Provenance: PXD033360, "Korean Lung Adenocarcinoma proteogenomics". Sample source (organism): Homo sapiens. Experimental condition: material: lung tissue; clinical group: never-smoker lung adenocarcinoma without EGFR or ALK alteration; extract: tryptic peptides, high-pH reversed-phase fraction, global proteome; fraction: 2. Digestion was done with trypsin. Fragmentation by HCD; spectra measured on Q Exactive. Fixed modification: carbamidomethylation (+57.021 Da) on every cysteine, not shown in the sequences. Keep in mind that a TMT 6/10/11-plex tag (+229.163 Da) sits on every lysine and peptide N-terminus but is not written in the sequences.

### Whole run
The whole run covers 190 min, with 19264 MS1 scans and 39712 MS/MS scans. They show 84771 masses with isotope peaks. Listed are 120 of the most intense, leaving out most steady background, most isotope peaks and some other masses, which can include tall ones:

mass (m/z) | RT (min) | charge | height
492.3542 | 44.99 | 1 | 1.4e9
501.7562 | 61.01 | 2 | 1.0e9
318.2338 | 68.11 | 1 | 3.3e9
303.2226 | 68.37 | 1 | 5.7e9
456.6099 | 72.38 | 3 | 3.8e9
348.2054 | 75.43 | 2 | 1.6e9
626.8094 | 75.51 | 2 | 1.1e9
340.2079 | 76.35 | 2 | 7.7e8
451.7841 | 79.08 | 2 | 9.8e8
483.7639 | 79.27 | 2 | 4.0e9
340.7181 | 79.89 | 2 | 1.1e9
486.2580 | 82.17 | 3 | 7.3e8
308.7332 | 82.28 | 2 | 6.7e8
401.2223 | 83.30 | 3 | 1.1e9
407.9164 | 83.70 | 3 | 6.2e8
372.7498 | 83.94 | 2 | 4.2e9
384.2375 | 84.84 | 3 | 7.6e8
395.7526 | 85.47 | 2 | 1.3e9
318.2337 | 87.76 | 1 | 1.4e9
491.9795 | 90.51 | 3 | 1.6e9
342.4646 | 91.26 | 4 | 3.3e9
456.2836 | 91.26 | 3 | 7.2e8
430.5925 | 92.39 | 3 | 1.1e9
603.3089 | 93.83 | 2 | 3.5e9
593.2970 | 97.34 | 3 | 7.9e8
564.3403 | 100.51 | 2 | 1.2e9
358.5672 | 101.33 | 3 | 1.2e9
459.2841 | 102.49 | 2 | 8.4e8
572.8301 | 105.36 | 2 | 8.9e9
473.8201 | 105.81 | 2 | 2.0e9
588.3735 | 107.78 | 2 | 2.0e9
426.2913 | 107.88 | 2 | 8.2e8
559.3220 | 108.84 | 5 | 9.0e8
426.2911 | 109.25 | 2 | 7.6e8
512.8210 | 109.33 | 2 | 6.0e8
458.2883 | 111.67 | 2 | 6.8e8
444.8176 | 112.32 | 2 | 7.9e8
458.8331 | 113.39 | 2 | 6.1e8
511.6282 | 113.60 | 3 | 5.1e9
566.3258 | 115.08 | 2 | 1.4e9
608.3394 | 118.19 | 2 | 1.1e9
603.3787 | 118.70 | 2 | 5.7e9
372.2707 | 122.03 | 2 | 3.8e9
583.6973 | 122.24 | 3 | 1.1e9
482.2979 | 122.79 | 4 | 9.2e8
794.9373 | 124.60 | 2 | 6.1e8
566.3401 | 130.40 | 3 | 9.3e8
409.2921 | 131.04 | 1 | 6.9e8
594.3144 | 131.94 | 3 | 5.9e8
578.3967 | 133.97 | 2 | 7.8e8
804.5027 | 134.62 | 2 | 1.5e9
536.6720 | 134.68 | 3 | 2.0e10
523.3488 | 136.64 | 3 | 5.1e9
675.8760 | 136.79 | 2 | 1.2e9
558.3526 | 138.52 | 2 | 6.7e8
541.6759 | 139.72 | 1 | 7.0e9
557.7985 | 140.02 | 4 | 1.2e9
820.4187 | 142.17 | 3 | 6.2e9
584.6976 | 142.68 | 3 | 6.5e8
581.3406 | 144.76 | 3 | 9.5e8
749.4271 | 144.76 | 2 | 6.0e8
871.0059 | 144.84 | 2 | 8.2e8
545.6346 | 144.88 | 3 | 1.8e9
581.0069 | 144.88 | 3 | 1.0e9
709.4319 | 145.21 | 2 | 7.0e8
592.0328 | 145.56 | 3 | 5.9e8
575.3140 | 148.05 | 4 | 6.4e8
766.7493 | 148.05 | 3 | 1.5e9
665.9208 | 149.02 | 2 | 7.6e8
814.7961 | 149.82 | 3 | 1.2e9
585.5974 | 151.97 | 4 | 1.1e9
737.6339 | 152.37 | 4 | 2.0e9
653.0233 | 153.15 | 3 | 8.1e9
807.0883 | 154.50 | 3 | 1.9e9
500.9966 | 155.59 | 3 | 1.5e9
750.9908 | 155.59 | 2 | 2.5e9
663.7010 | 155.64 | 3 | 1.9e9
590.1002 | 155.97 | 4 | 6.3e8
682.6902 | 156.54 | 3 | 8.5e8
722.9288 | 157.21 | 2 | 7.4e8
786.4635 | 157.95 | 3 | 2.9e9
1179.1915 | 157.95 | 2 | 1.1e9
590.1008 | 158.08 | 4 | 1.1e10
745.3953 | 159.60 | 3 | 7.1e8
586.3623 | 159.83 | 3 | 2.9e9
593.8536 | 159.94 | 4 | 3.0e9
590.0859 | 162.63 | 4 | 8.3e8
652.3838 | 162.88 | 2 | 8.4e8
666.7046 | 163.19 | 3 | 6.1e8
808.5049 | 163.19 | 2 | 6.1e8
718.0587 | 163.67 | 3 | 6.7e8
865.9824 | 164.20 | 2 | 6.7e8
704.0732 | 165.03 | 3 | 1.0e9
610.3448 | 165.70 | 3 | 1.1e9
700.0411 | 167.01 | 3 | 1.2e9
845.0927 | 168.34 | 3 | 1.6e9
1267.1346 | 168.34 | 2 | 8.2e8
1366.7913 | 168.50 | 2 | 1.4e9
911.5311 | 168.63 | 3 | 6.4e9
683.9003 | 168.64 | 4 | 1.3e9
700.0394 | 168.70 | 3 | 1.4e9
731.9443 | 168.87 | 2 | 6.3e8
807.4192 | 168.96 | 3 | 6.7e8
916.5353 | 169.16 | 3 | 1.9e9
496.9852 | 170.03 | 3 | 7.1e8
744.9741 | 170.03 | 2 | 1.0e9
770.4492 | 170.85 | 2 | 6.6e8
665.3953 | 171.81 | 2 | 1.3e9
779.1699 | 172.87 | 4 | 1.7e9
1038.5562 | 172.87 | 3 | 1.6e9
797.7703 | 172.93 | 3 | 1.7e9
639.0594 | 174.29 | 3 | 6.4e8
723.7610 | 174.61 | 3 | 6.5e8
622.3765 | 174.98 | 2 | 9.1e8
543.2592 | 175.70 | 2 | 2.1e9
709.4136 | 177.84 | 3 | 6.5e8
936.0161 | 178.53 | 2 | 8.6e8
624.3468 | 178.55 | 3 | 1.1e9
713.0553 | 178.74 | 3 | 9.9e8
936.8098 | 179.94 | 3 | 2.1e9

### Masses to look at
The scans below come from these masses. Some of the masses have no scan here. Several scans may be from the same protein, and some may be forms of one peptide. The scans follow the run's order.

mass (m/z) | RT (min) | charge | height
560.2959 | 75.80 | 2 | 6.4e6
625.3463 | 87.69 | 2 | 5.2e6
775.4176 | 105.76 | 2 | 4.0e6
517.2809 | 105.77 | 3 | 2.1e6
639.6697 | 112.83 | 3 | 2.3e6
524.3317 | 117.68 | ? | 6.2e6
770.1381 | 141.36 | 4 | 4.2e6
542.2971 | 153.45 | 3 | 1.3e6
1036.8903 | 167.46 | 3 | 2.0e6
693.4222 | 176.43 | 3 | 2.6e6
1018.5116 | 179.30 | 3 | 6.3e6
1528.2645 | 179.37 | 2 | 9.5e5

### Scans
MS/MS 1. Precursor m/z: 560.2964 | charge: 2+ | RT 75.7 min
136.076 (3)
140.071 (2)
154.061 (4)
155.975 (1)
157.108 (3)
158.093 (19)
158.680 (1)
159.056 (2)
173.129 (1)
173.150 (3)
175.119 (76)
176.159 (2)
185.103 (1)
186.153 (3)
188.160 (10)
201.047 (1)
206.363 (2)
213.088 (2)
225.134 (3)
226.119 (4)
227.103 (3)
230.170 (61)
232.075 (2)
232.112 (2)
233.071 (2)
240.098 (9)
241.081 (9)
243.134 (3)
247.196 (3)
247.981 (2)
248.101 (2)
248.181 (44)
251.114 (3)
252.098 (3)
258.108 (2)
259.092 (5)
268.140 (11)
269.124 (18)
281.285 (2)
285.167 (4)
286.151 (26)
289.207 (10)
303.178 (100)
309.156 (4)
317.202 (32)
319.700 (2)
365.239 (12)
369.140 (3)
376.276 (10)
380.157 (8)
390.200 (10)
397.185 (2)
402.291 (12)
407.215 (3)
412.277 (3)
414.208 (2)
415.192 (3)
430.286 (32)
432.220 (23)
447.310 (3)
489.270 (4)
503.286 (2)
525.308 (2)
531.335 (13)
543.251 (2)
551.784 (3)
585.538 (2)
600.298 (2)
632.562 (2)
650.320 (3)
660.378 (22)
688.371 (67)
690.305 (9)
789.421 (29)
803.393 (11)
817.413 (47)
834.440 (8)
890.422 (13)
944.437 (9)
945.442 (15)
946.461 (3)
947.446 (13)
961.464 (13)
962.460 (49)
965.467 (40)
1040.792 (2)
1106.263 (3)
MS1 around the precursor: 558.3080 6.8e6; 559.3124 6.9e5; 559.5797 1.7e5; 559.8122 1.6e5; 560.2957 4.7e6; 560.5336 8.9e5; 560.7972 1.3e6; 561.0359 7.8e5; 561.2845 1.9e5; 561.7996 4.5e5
Peaks accounted for: y1 +R at 175.12, y2 +Q at 303.18, y3 +E at 432.22, y5 +EE at 690.31, y6 +L at 803.39, b1 +S at 317.20, b2 +L at 430.29, b4 +EE at 688.37, b5 +E at 817.41, y1-H2O at 157.11, y1-NH3 at 158.09, y2-H2O at 285.17, y2-NH3 at 286.15, y3-H2O at 414.21, y3-NH3 at 415.19, y4-H2O at 543.25, b2-H2O at 412.28, a1 at 289.21, a2 at 402.29, a3 at 531.34, a4 at 660.38, a5 at 789.42, parent-NH3^2 at 551.78, int(EQ-H2O) at 240.10, int(EE-H2O) at 241.08, int(LE) at 243.13, int(EQ) at 258.11, int(EE) at 259.09, cleaved tag at 230.17
Candidates:
  SLEEEQR | probable, 90%

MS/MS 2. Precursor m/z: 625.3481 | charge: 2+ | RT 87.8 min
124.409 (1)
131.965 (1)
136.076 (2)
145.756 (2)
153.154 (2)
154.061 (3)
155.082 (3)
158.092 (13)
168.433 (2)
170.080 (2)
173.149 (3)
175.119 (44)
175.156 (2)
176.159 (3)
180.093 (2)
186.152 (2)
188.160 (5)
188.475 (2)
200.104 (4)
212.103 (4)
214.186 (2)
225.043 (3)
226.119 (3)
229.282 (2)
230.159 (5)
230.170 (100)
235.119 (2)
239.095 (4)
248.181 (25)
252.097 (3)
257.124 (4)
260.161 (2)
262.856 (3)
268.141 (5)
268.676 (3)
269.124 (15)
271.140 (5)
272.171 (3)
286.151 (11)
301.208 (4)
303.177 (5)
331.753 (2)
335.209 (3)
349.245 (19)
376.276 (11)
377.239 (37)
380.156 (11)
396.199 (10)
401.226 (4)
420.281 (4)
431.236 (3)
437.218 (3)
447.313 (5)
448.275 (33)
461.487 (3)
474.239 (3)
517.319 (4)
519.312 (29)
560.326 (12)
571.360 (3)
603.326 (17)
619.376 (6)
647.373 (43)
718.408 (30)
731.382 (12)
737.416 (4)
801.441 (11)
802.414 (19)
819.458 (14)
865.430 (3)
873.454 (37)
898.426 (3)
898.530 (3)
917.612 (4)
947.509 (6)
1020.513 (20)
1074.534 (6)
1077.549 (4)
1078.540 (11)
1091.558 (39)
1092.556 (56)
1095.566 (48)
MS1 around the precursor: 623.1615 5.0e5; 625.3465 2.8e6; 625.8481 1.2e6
Peaks accounted for: y1 +R at 175.12, y2 +Q at 303.18, y3 +Q at 431.24, y5 +AT at 603.33, y6 +Q at 731.38, y7 +A at 802.41, y8 +A at 873.45, b1 +F at 377.24, b2 +A at 448.28, b3 +A at 519.31, b4 +Q at 647.37, b5 +A at 718.41, b6 +T at 819.46, b7 +Q at 947.51, y1-NH3 at 158.09, y2-NH3 at 286.15, b6-H2O at 801.44, a1 at 349.25, a2 at 420.28, a4 at 619.38, int(AQ) at 200.10, int(QQ) at 257.12, int(AAQ) at 271.14, cleaved tag at 230.17
Candidates:
  FAAQATQQR | secure, 99%

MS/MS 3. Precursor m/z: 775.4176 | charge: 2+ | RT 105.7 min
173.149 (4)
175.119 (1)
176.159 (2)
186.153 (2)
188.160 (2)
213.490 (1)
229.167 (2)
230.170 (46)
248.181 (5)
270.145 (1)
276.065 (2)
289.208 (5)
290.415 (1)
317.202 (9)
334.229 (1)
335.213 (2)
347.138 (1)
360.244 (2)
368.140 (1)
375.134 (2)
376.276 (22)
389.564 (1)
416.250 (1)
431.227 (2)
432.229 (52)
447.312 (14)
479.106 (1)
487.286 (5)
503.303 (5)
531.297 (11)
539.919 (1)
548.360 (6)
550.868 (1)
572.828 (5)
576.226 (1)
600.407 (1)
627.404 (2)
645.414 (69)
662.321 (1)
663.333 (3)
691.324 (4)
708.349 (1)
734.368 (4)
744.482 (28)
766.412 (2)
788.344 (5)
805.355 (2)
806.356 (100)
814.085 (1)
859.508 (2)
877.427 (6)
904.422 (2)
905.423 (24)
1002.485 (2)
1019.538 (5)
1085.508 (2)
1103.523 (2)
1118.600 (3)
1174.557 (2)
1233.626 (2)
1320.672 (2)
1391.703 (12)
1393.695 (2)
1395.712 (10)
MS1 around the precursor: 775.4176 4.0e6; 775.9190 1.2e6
Peaks accounted for: y1 +K at 376.28, y2 +A at 447.31, y3 +T at 548.36, y4 +P at 645.41, y5 +V at 744.48, y6 +D at 859.51, y7 +C at 1019.54, y8 +V at 1118.60, y9 +D at 1233.63, b1 +S at 317.20, b2 +D at 432.23, b3 +V at 531.30, b4 +C at 691.32, b5 +D at 806.36, b6 +V at 905.42, b7 +P at 1002.49, b8 +T at 1103.52, b9 +A at 1174.56, y4-H2O at 627.40, b5-H2O at 788.34, b8-H2O at 1085.51, a1 at 289.21, a3 at 503.30, a4 at 663.33, a6 at 877.43, parent-H2O^2 at 766.41, int(PTA) at 270.15, int(CD) at 276.07, int(DVC) at 375.13, cleaved tag at 230.17
Candidates:
  SDVCDVPTAK | secure, 99%

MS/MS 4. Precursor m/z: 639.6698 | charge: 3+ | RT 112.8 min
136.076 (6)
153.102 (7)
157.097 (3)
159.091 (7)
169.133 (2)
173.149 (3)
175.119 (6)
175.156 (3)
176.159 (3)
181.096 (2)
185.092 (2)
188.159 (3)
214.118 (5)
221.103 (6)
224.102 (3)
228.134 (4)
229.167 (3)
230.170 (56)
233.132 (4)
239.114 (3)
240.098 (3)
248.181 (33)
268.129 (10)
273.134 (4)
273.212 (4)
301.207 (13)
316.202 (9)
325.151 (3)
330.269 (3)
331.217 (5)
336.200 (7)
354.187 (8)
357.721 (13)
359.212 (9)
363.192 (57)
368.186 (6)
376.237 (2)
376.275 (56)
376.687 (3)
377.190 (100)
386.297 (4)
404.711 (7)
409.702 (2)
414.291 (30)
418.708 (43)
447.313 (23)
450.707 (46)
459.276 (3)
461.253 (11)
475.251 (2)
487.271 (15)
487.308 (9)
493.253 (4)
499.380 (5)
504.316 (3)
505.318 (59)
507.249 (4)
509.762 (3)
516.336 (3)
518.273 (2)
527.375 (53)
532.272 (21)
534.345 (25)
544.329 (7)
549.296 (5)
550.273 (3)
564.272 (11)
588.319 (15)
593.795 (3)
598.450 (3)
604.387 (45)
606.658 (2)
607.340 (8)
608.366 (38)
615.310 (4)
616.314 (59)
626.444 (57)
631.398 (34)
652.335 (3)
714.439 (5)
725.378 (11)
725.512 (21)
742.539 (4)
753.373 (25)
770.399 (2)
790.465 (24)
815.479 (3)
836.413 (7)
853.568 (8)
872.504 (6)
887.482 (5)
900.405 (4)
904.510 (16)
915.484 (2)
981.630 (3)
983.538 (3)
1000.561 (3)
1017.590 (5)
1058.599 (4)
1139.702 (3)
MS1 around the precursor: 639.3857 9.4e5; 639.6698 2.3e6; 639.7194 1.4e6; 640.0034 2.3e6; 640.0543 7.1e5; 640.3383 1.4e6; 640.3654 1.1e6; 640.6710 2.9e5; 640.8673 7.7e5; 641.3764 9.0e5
Peaks accounted for: y1 +K at 376.28, y2 +E at 505.32, y3 +V at 604.39, y4 +W at 790.47, y5 +N at 904.51, y6 +I at 1017.59, b1 +E at 359.21, b2 +Q at 487.27, b3 +E at 616.31, b4 +H at 753.37, b4^2 at 377.19, b5 +M(+15.99) at 900.41, b5^2 at 450.71, b6^2 +I at 507.25, b7^2 +N at 564.27, y2-H2O at 487.31, y5-NH3 at 887.48, y6-NH3 at 1000.56, b4-H2O^2 at 368.19, b5-CH4SO at 836.41, a1 at 331.22, a2 at 459.28, a3 at 588.32, a4 at 725.38, int(IN) at 228.13, immonium W at 159.09, cleaved tag at 230.17
Candidates:
  EQEHM(+15.99)INWVEK | secure, 99%

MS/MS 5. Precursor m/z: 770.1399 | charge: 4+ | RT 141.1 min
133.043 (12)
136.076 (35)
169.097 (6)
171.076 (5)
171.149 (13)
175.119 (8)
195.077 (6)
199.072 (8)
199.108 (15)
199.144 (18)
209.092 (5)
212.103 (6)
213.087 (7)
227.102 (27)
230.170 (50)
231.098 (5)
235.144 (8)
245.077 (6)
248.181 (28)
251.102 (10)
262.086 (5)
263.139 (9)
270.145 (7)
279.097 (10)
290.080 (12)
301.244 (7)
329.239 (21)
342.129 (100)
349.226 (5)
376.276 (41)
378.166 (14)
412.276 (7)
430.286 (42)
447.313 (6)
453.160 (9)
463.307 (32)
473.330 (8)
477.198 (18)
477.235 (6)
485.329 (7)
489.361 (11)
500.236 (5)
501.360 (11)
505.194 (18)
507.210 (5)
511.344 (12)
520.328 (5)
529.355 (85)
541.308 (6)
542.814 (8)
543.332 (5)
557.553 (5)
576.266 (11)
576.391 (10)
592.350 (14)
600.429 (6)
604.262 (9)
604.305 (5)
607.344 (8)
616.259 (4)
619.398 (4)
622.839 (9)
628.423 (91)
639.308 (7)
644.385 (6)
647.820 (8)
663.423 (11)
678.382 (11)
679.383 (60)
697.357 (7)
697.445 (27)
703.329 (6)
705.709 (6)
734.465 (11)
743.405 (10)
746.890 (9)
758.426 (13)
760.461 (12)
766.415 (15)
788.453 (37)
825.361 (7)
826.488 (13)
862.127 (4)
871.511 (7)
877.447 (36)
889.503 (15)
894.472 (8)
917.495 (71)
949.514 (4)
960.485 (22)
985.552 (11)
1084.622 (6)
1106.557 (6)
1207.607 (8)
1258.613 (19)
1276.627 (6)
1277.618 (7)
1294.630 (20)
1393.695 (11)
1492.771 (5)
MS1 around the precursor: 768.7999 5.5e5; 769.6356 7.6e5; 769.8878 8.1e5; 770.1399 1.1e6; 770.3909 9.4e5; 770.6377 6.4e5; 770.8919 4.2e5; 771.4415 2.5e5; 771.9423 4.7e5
Peaks accounted for: y1 +K at 376.28, y2 +S at 463.31, y3 +E at 592.35, y4 +S at 679.38, y5 +S at 766.42, y6 +Q at 894.47, b1 +V at 329.24, b2 +T at 430.29, b3 +V at 529.36, b4 +V at 628.42, b5 +C at 788.45, b6 +E at 917.50, b9 +PED at 1258.61, y6-NH3 at 877.45, y8-CH4SO at 1106.56, y9-CH4SO at 1207.61, y10-CH4SO at 1294.63, y11-CH4SO at 1393.70, y12-CH4SO at 1492.77, b2-H2O at 412.28, b3-H2O at 511.34, a1 at 301.24, a3 at 501.36, a4 at 600.43, a5 at 760.46, a6 at 889.50, int(VV-CO) at 171.15, int(EP-CO) at 199.11, int(VV) at 199.14, int(EP-H2O) at 209.09, int(TE-H2O) at 213.09, int(EP) at 227.10, int(TE) at 231.10, int(YV-CO) at 235.14, int(ED) at 245.08, int(DY-CO) at 251.10, int(CE-CO) at 262.09, int(YV) at 263.14, int(DY) at 279.10, int(CE) at 290.08, int(PED) at 342.13, int(DYV) at 378.17, int(DYVV) at 477.24, int(PEDY) at 505.19, int(EDYV) at 507.21, int(PEDYV) at 604.26, int(PEDYVV) at 703.33, immonium C(cam) at 133.04, immonium Y at 136.08, cleaved tag at 230.17
Candidates:
  VTVVCEPEDYVVVSTEM(+15.99)QSSESK with an M+1 precursor | probable, 90%

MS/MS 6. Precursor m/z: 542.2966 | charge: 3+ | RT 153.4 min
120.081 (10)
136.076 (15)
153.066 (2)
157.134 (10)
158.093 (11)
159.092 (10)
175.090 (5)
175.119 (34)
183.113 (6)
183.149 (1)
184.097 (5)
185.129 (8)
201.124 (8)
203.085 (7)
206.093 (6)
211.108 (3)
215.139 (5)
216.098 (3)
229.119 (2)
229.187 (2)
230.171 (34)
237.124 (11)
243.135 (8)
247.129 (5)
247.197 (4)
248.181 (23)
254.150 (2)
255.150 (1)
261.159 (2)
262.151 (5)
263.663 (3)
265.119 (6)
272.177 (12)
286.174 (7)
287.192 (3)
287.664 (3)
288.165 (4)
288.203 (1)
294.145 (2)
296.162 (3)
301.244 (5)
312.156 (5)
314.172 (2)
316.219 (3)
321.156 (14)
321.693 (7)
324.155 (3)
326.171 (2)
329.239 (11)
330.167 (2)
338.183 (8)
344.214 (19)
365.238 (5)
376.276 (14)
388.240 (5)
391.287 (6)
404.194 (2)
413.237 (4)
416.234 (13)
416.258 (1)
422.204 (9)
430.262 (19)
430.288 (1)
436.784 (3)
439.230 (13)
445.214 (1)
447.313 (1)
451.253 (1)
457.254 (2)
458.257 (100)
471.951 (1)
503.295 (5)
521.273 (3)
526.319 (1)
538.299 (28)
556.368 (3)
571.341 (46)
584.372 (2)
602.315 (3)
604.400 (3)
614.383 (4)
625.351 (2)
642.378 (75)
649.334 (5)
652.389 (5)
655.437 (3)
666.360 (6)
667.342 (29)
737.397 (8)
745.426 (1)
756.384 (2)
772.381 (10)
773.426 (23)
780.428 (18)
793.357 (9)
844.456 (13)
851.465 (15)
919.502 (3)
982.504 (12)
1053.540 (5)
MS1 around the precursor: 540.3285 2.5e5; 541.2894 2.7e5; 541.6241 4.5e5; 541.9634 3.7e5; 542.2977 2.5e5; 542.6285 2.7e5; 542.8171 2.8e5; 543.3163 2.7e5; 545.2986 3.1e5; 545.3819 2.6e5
Peaks accounted for: y1 +R at 175.12, y2 +Y at 338.18, y3 +T at 439.23, y4 +V at 538.30, y5 +E at 667.34, y6 +L at 780.43, y7 +A at 851.47, y8 +M at 982.50, y9 +A at 1053.54, b1 +N at 344.21, b2 +N at 458.26, b3 +I at 571.34, b4 +A at 642.38, b5 +M at 773.43, b6 +A at 844.46, y1-NH3 at 158.09, y2-NH3 at 321.16, y3-NH3 at 422.20, y4-NH3 at 521.27, y5-H2O at 649.33, b4-NH3 at 625.35, a1 at 316.22, a2 at 430.26, a4 at 614.38, a5 at 745.43, int(IA-CO) at 157.13, int(AM-CO) at 175.09, int(VT-H2O) at 183.11, int(IA) at 185.13, int(VT) at 201.12, int(AM) at 203.09, int(EV-H2O) at 211.11, int(LE-CO) at 215.14, int(EV) at 229.12, int(TY-CO) at 237.12, int(LE) at 243.14, int(TY) at 265.12, int(ALE-H2O) at 296.16, int(EVT-H2O) at 312.16, int(ALE) at 314.17, int(EVT) at 330.17, int(MALE) at 445.21, immonium Y at 136.08, cleaved tag at 230.17
Candidates:
  NNIAMALEVTYR with an M+1 precursor | secure, 99%

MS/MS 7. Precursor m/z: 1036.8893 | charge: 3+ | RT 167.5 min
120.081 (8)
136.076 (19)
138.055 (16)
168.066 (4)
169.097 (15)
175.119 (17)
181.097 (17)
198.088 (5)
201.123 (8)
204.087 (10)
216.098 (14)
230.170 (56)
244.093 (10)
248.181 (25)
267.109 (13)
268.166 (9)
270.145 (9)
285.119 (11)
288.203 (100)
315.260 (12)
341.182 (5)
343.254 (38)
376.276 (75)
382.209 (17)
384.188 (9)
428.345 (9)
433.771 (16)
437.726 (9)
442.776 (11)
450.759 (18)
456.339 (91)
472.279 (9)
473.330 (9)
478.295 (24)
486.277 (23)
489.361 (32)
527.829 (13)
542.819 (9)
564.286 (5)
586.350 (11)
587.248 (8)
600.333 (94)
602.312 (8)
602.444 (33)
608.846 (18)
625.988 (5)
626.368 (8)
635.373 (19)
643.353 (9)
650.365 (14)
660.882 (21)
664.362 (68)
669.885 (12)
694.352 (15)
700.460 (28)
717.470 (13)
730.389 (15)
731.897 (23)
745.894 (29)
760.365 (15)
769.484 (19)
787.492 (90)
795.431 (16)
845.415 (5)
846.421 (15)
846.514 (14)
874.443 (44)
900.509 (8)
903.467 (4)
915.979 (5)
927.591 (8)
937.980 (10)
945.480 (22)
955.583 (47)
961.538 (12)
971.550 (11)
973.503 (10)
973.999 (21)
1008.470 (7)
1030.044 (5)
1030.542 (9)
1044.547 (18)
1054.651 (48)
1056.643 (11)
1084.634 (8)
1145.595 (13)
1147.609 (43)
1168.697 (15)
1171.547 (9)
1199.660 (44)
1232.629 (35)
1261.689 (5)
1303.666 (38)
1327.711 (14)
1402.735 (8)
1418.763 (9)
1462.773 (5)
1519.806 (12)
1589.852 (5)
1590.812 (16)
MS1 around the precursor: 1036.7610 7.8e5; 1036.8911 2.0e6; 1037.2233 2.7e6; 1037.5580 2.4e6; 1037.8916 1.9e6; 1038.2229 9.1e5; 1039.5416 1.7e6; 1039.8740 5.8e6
Peaks accounted for: y1 +K at 376.28, y2 +I at 489.36, y3 +L at 602.44, y4 +D at 717.47, y5 +E at 846.51, y6 +D at 961.54, y8 +GE at 1147.61, y11 +GTI at 1418.76, y12 +T at 1519.81, b3 +RAE at 586.35, b6 +ISN at 900.51, b6^2 at 450.76, b7 +A at 971.55, b7^2 at 486.28, b8 +I at 1084.63, b8^2 at 542.82, b9 +D at 1199.66, b9^2 at 600.33, b10 +Q at 1327.71, b10^2 at 664.36, b11^2 +Y at 745.89, b12 +V at 1589.85, b12^2 at 795.43, b15-H2O^2 at 915.98, a8 at 1056.64, immonium Y at 136.08, cleaved tag at 230.17
Candidates:
  RAEISNAIDQYVTGTIGEDEDLIK | secure, 99%

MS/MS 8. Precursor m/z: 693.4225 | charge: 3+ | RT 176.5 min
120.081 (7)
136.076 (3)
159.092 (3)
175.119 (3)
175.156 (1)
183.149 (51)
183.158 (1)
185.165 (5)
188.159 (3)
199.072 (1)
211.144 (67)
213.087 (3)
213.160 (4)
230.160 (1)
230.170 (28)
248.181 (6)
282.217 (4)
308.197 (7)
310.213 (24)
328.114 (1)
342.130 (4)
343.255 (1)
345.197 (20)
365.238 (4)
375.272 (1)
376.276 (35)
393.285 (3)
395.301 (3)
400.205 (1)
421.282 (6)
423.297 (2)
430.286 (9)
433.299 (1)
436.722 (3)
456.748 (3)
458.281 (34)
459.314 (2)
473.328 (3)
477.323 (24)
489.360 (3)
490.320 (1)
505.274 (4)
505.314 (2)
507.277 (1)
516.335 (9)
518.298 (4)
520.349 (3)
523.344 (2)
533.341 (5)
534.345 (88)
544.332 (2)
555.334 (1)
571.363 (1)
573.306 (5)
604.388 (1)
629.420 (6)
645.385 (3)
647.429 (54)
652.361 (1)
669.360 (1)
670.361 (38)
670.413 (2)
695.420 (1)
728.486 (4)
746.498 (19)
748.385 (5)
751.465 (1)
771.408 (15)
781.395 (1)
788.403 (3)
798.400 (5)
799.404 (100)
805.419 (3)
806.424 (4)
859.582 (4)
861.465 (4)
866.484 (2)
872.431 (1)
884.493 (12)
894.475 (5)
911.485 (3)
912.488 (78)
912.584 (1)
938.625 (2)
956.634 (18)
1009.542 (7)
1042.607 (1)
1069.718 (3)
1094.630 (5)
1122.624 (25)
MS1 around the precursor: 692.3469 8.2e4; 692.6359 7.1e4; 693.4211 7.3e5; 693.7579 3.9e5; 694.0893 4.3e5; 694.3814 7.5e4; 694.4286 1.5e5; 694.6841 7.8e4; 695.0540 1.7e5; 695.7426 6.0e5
Peaks accounted for: y1 +K at 376.28, y2 +T at 477.32, y3 +G at 534.35, y4 +I at 647.43, y5 +V at 746.50, y6 +L at 859.58, y7 +P at 956.63, y8 +L at 1069.72, b1 +D at 345.20, b2 +L at 458.28, b3 +P at 555.33, b4 +D at 670.36, b5 +E at 799.40, b6 +I at 912.49, b7 +P at 1009.54, b8 +L at 1122.62, y2-H2O at 459.31, y2-H2O^2 at 230.16, y3-H2O at 516.34, y4-H2O at 629.42, y5-H2O at 728.49, y5-NH3^2 at 365.24, y7-H2O at 938.63, b5-H2O at 781.40, b6-H2O at 894.48, a5 at 771.41, a6 at 884.49, a8 at 1094.63, int(LP-CO) at 183.15, int(LV-CO) at 185.17, int(LP) at 211.14, int(PD) at 213.09, int(LV) at 213.16, int(PLP) at 308.20, int(PLV) at 310.21, int(PDE) at 342.13, int(IPLP) at 421.28, int(LPLV) at 423.30, int(PLPLV) at 520.35, cleaved tag at 230.17
Candidates:
  DLPDEIPLPLVIGTK | secure, 99%

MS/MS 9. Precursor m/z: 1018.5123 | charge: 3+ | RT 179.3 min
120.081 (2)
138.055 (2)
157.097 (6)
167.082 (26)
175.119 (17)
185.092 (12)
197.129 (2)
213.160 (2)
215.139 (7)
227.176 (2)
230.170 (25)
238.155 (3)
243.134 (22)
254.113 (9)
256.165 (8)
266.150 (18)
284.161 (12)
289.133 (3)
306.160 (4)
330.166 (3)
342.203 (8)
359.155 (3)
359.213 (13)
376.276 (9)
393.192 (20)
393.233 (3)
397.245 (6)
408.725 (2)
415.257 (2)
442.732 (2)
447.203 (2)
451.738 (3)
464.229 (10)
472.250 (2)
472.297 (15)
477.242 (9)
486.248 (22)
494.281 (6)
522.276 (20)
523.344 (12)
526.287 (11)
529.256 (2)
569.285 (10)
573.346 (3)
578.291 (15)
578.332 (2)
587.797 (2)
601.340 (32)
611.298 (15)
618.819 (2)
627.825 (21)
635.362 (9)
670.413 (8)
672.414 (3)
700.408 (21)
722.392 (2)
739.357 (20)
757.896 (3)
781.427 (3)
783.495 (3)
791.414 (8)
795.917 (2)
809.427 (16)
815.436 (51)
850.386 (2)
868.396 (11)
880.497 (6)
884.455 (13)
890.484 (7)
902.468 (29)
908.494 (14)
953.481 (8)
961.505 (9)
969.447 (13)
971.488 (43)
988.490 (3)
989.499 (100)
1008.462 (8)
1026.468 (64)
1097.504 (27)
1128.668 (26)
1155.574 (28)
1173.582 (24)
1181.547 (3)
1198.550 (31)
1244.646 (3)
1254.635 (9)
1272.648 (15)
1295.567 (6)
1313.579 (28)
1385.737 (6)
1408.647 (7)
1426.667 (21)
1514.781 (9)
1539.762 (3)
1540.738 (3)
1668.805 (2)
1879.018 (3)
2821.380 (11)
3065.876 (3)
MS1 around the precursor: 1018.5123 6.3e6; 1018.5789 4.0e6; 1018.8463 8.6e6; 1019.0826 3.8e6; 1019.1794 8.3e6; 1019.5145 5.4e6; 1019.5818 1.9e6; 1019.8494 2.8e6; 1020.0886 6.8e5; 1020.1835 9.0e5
Peaks accounted for: y1 +R at 175.12, y2 +M at 306.16, y3 +S at 393.19, y4 +A at 464.23, y5 +F at 611.30, y6 +Q at 739.36, y7 +E at 868.40, y8 +T at 969.45, y9 +G at 1026.47, y10 +A at 1097.50, y11 +T at 1198.55, y12 +D at 1313.58, y13 +L at 1426.67, y15 +EI at 1668.81, b1 +E at 359.21, b2 +I at 472.30, b3 +E at 601.34, b4 +V at 700.41, b5 +D at 815.44, b6 +S at 902.47, b7 +S at 989.50, b9 +PS at 1173.58, b10 +V at 1272.65, b11 +L at 1385.74, b12 +E at 1514.78, y2-NH3 at 289.13, y4-NH3 at 447.20, y7-H2O at 850.39, y9-H2O at 1008.46, y12-H2O at 1295.57, y13-H2O at 1408.65, b6-H2O at 884.46, b7-H2O at 971.49, b9-H2O at 1155.57, b10-H2O at 1254.64, a3 at 573.35, a4 at 672.41, a7 at 961.51, int(SP-CO) at 157.10, int(SP-H2O) at 167.08, int(SP) at 185.09, int(VL) at 213.16, int(IE-CO) at 215.14, int(IL) at 227.18, int(IE) at 243.13, int(PSV-H2O) at 266.15, int(PSV) at 284.16, int(LDT) at 330.17, int(IEV) at 342.20, int(TEQ) at 359.16, int(PSVL) at 397.25, int(PSVLE) at 526.29, immonium F at 120.08, cleaved tag at 230.17
Candidates:
  EIEVDSSPSVLEILDTAGTEQFASMR | secure, 99%

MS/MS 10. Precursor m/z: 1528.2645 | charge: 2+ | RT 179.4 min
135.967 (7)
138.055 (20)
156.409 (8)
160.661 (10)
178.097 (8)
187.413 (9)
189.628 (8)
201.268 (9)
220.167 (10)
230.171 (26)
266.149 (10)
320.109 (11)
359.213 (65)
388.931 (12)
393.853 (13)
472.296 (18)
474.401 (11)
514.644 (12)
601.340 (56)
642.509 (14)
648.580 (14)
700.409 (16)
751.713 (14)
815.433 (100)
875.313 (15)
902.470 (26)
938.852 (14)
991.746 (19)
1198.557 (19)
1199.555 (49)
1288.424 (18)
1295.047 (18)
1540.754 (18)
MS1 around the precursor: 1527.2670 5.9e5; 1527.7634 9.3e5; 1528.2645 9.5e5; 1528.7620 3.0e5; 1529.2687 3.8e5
Peaks accounted for: y11 at 1198.56, b1 +E at 359.21, b2 +I at 472.30, b3 +E at 601.34, b4 +V at 700.41, b5 +D at 815.43, b6 +S at 902.47, cleaved tag at 230.17, y11 isotope at 1199.56
Candidates:
  EIEVDSSPSVLEILDTAGTEQFASMR with an M+2 precursor | probable, 90%

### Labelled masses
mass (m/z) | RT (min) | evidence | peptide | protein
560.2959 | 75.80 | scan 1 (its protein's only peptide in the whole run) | SLEEEQR | ARHGEF7 (or a close relative) (rests on one peptide)
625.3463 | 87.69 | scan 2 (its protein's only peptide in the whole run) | FAAQATQQR | CPNE2 (rests on one peptide)
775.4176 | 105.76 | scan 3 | SDVCDVPTAK | ATIC
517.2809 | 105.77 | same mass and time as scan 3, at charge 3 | SDVCDVPTAK | ATIC
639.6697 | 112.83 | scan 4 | EQEHM(+15.99)INWVEK | ATP5PB
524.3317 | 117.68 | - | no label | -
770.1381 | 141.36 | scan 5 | VTVVCEPEDYVVVSTEM(+15.99)QSSESK with an M+1 precursor | ATIC
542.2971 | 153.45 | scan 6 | NNIAMALEVTYR with an M+1 precursor | ATP5PB
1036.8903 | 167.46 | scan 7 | RAEISNAIDQYVTGTIGEDEDLIK | ATIC
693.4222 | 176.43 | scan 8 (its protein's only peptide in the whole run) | DLPDEIPLPLVIGTK | LIN9 (rests on one peptide)
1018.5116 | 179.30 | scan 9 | EIEVDSSPSVLEILDTAGTEQFASMR | RAP2A (or a close relative)
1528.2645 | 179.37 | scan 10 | EIEVDSSPSVLEILDTAGTEQFASMR with an M+2 precursor | RAP2A (or a close relative)

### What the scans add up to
- Scans 3, 5 and 7: 3 peptides of Bifunctional purine biosynthesis protein ATIC (ATIC, P31939). These scans cover residues 142-164, 322-331 and 484-507 of its 592 residues.
- Scans 4 and 6: 2 peptides of ATP synthase peripheral stalk subunit b, mitochondrial (ATP5PB, P24539). These scans cover residues 172-183 and 211-221 of its 256 residues.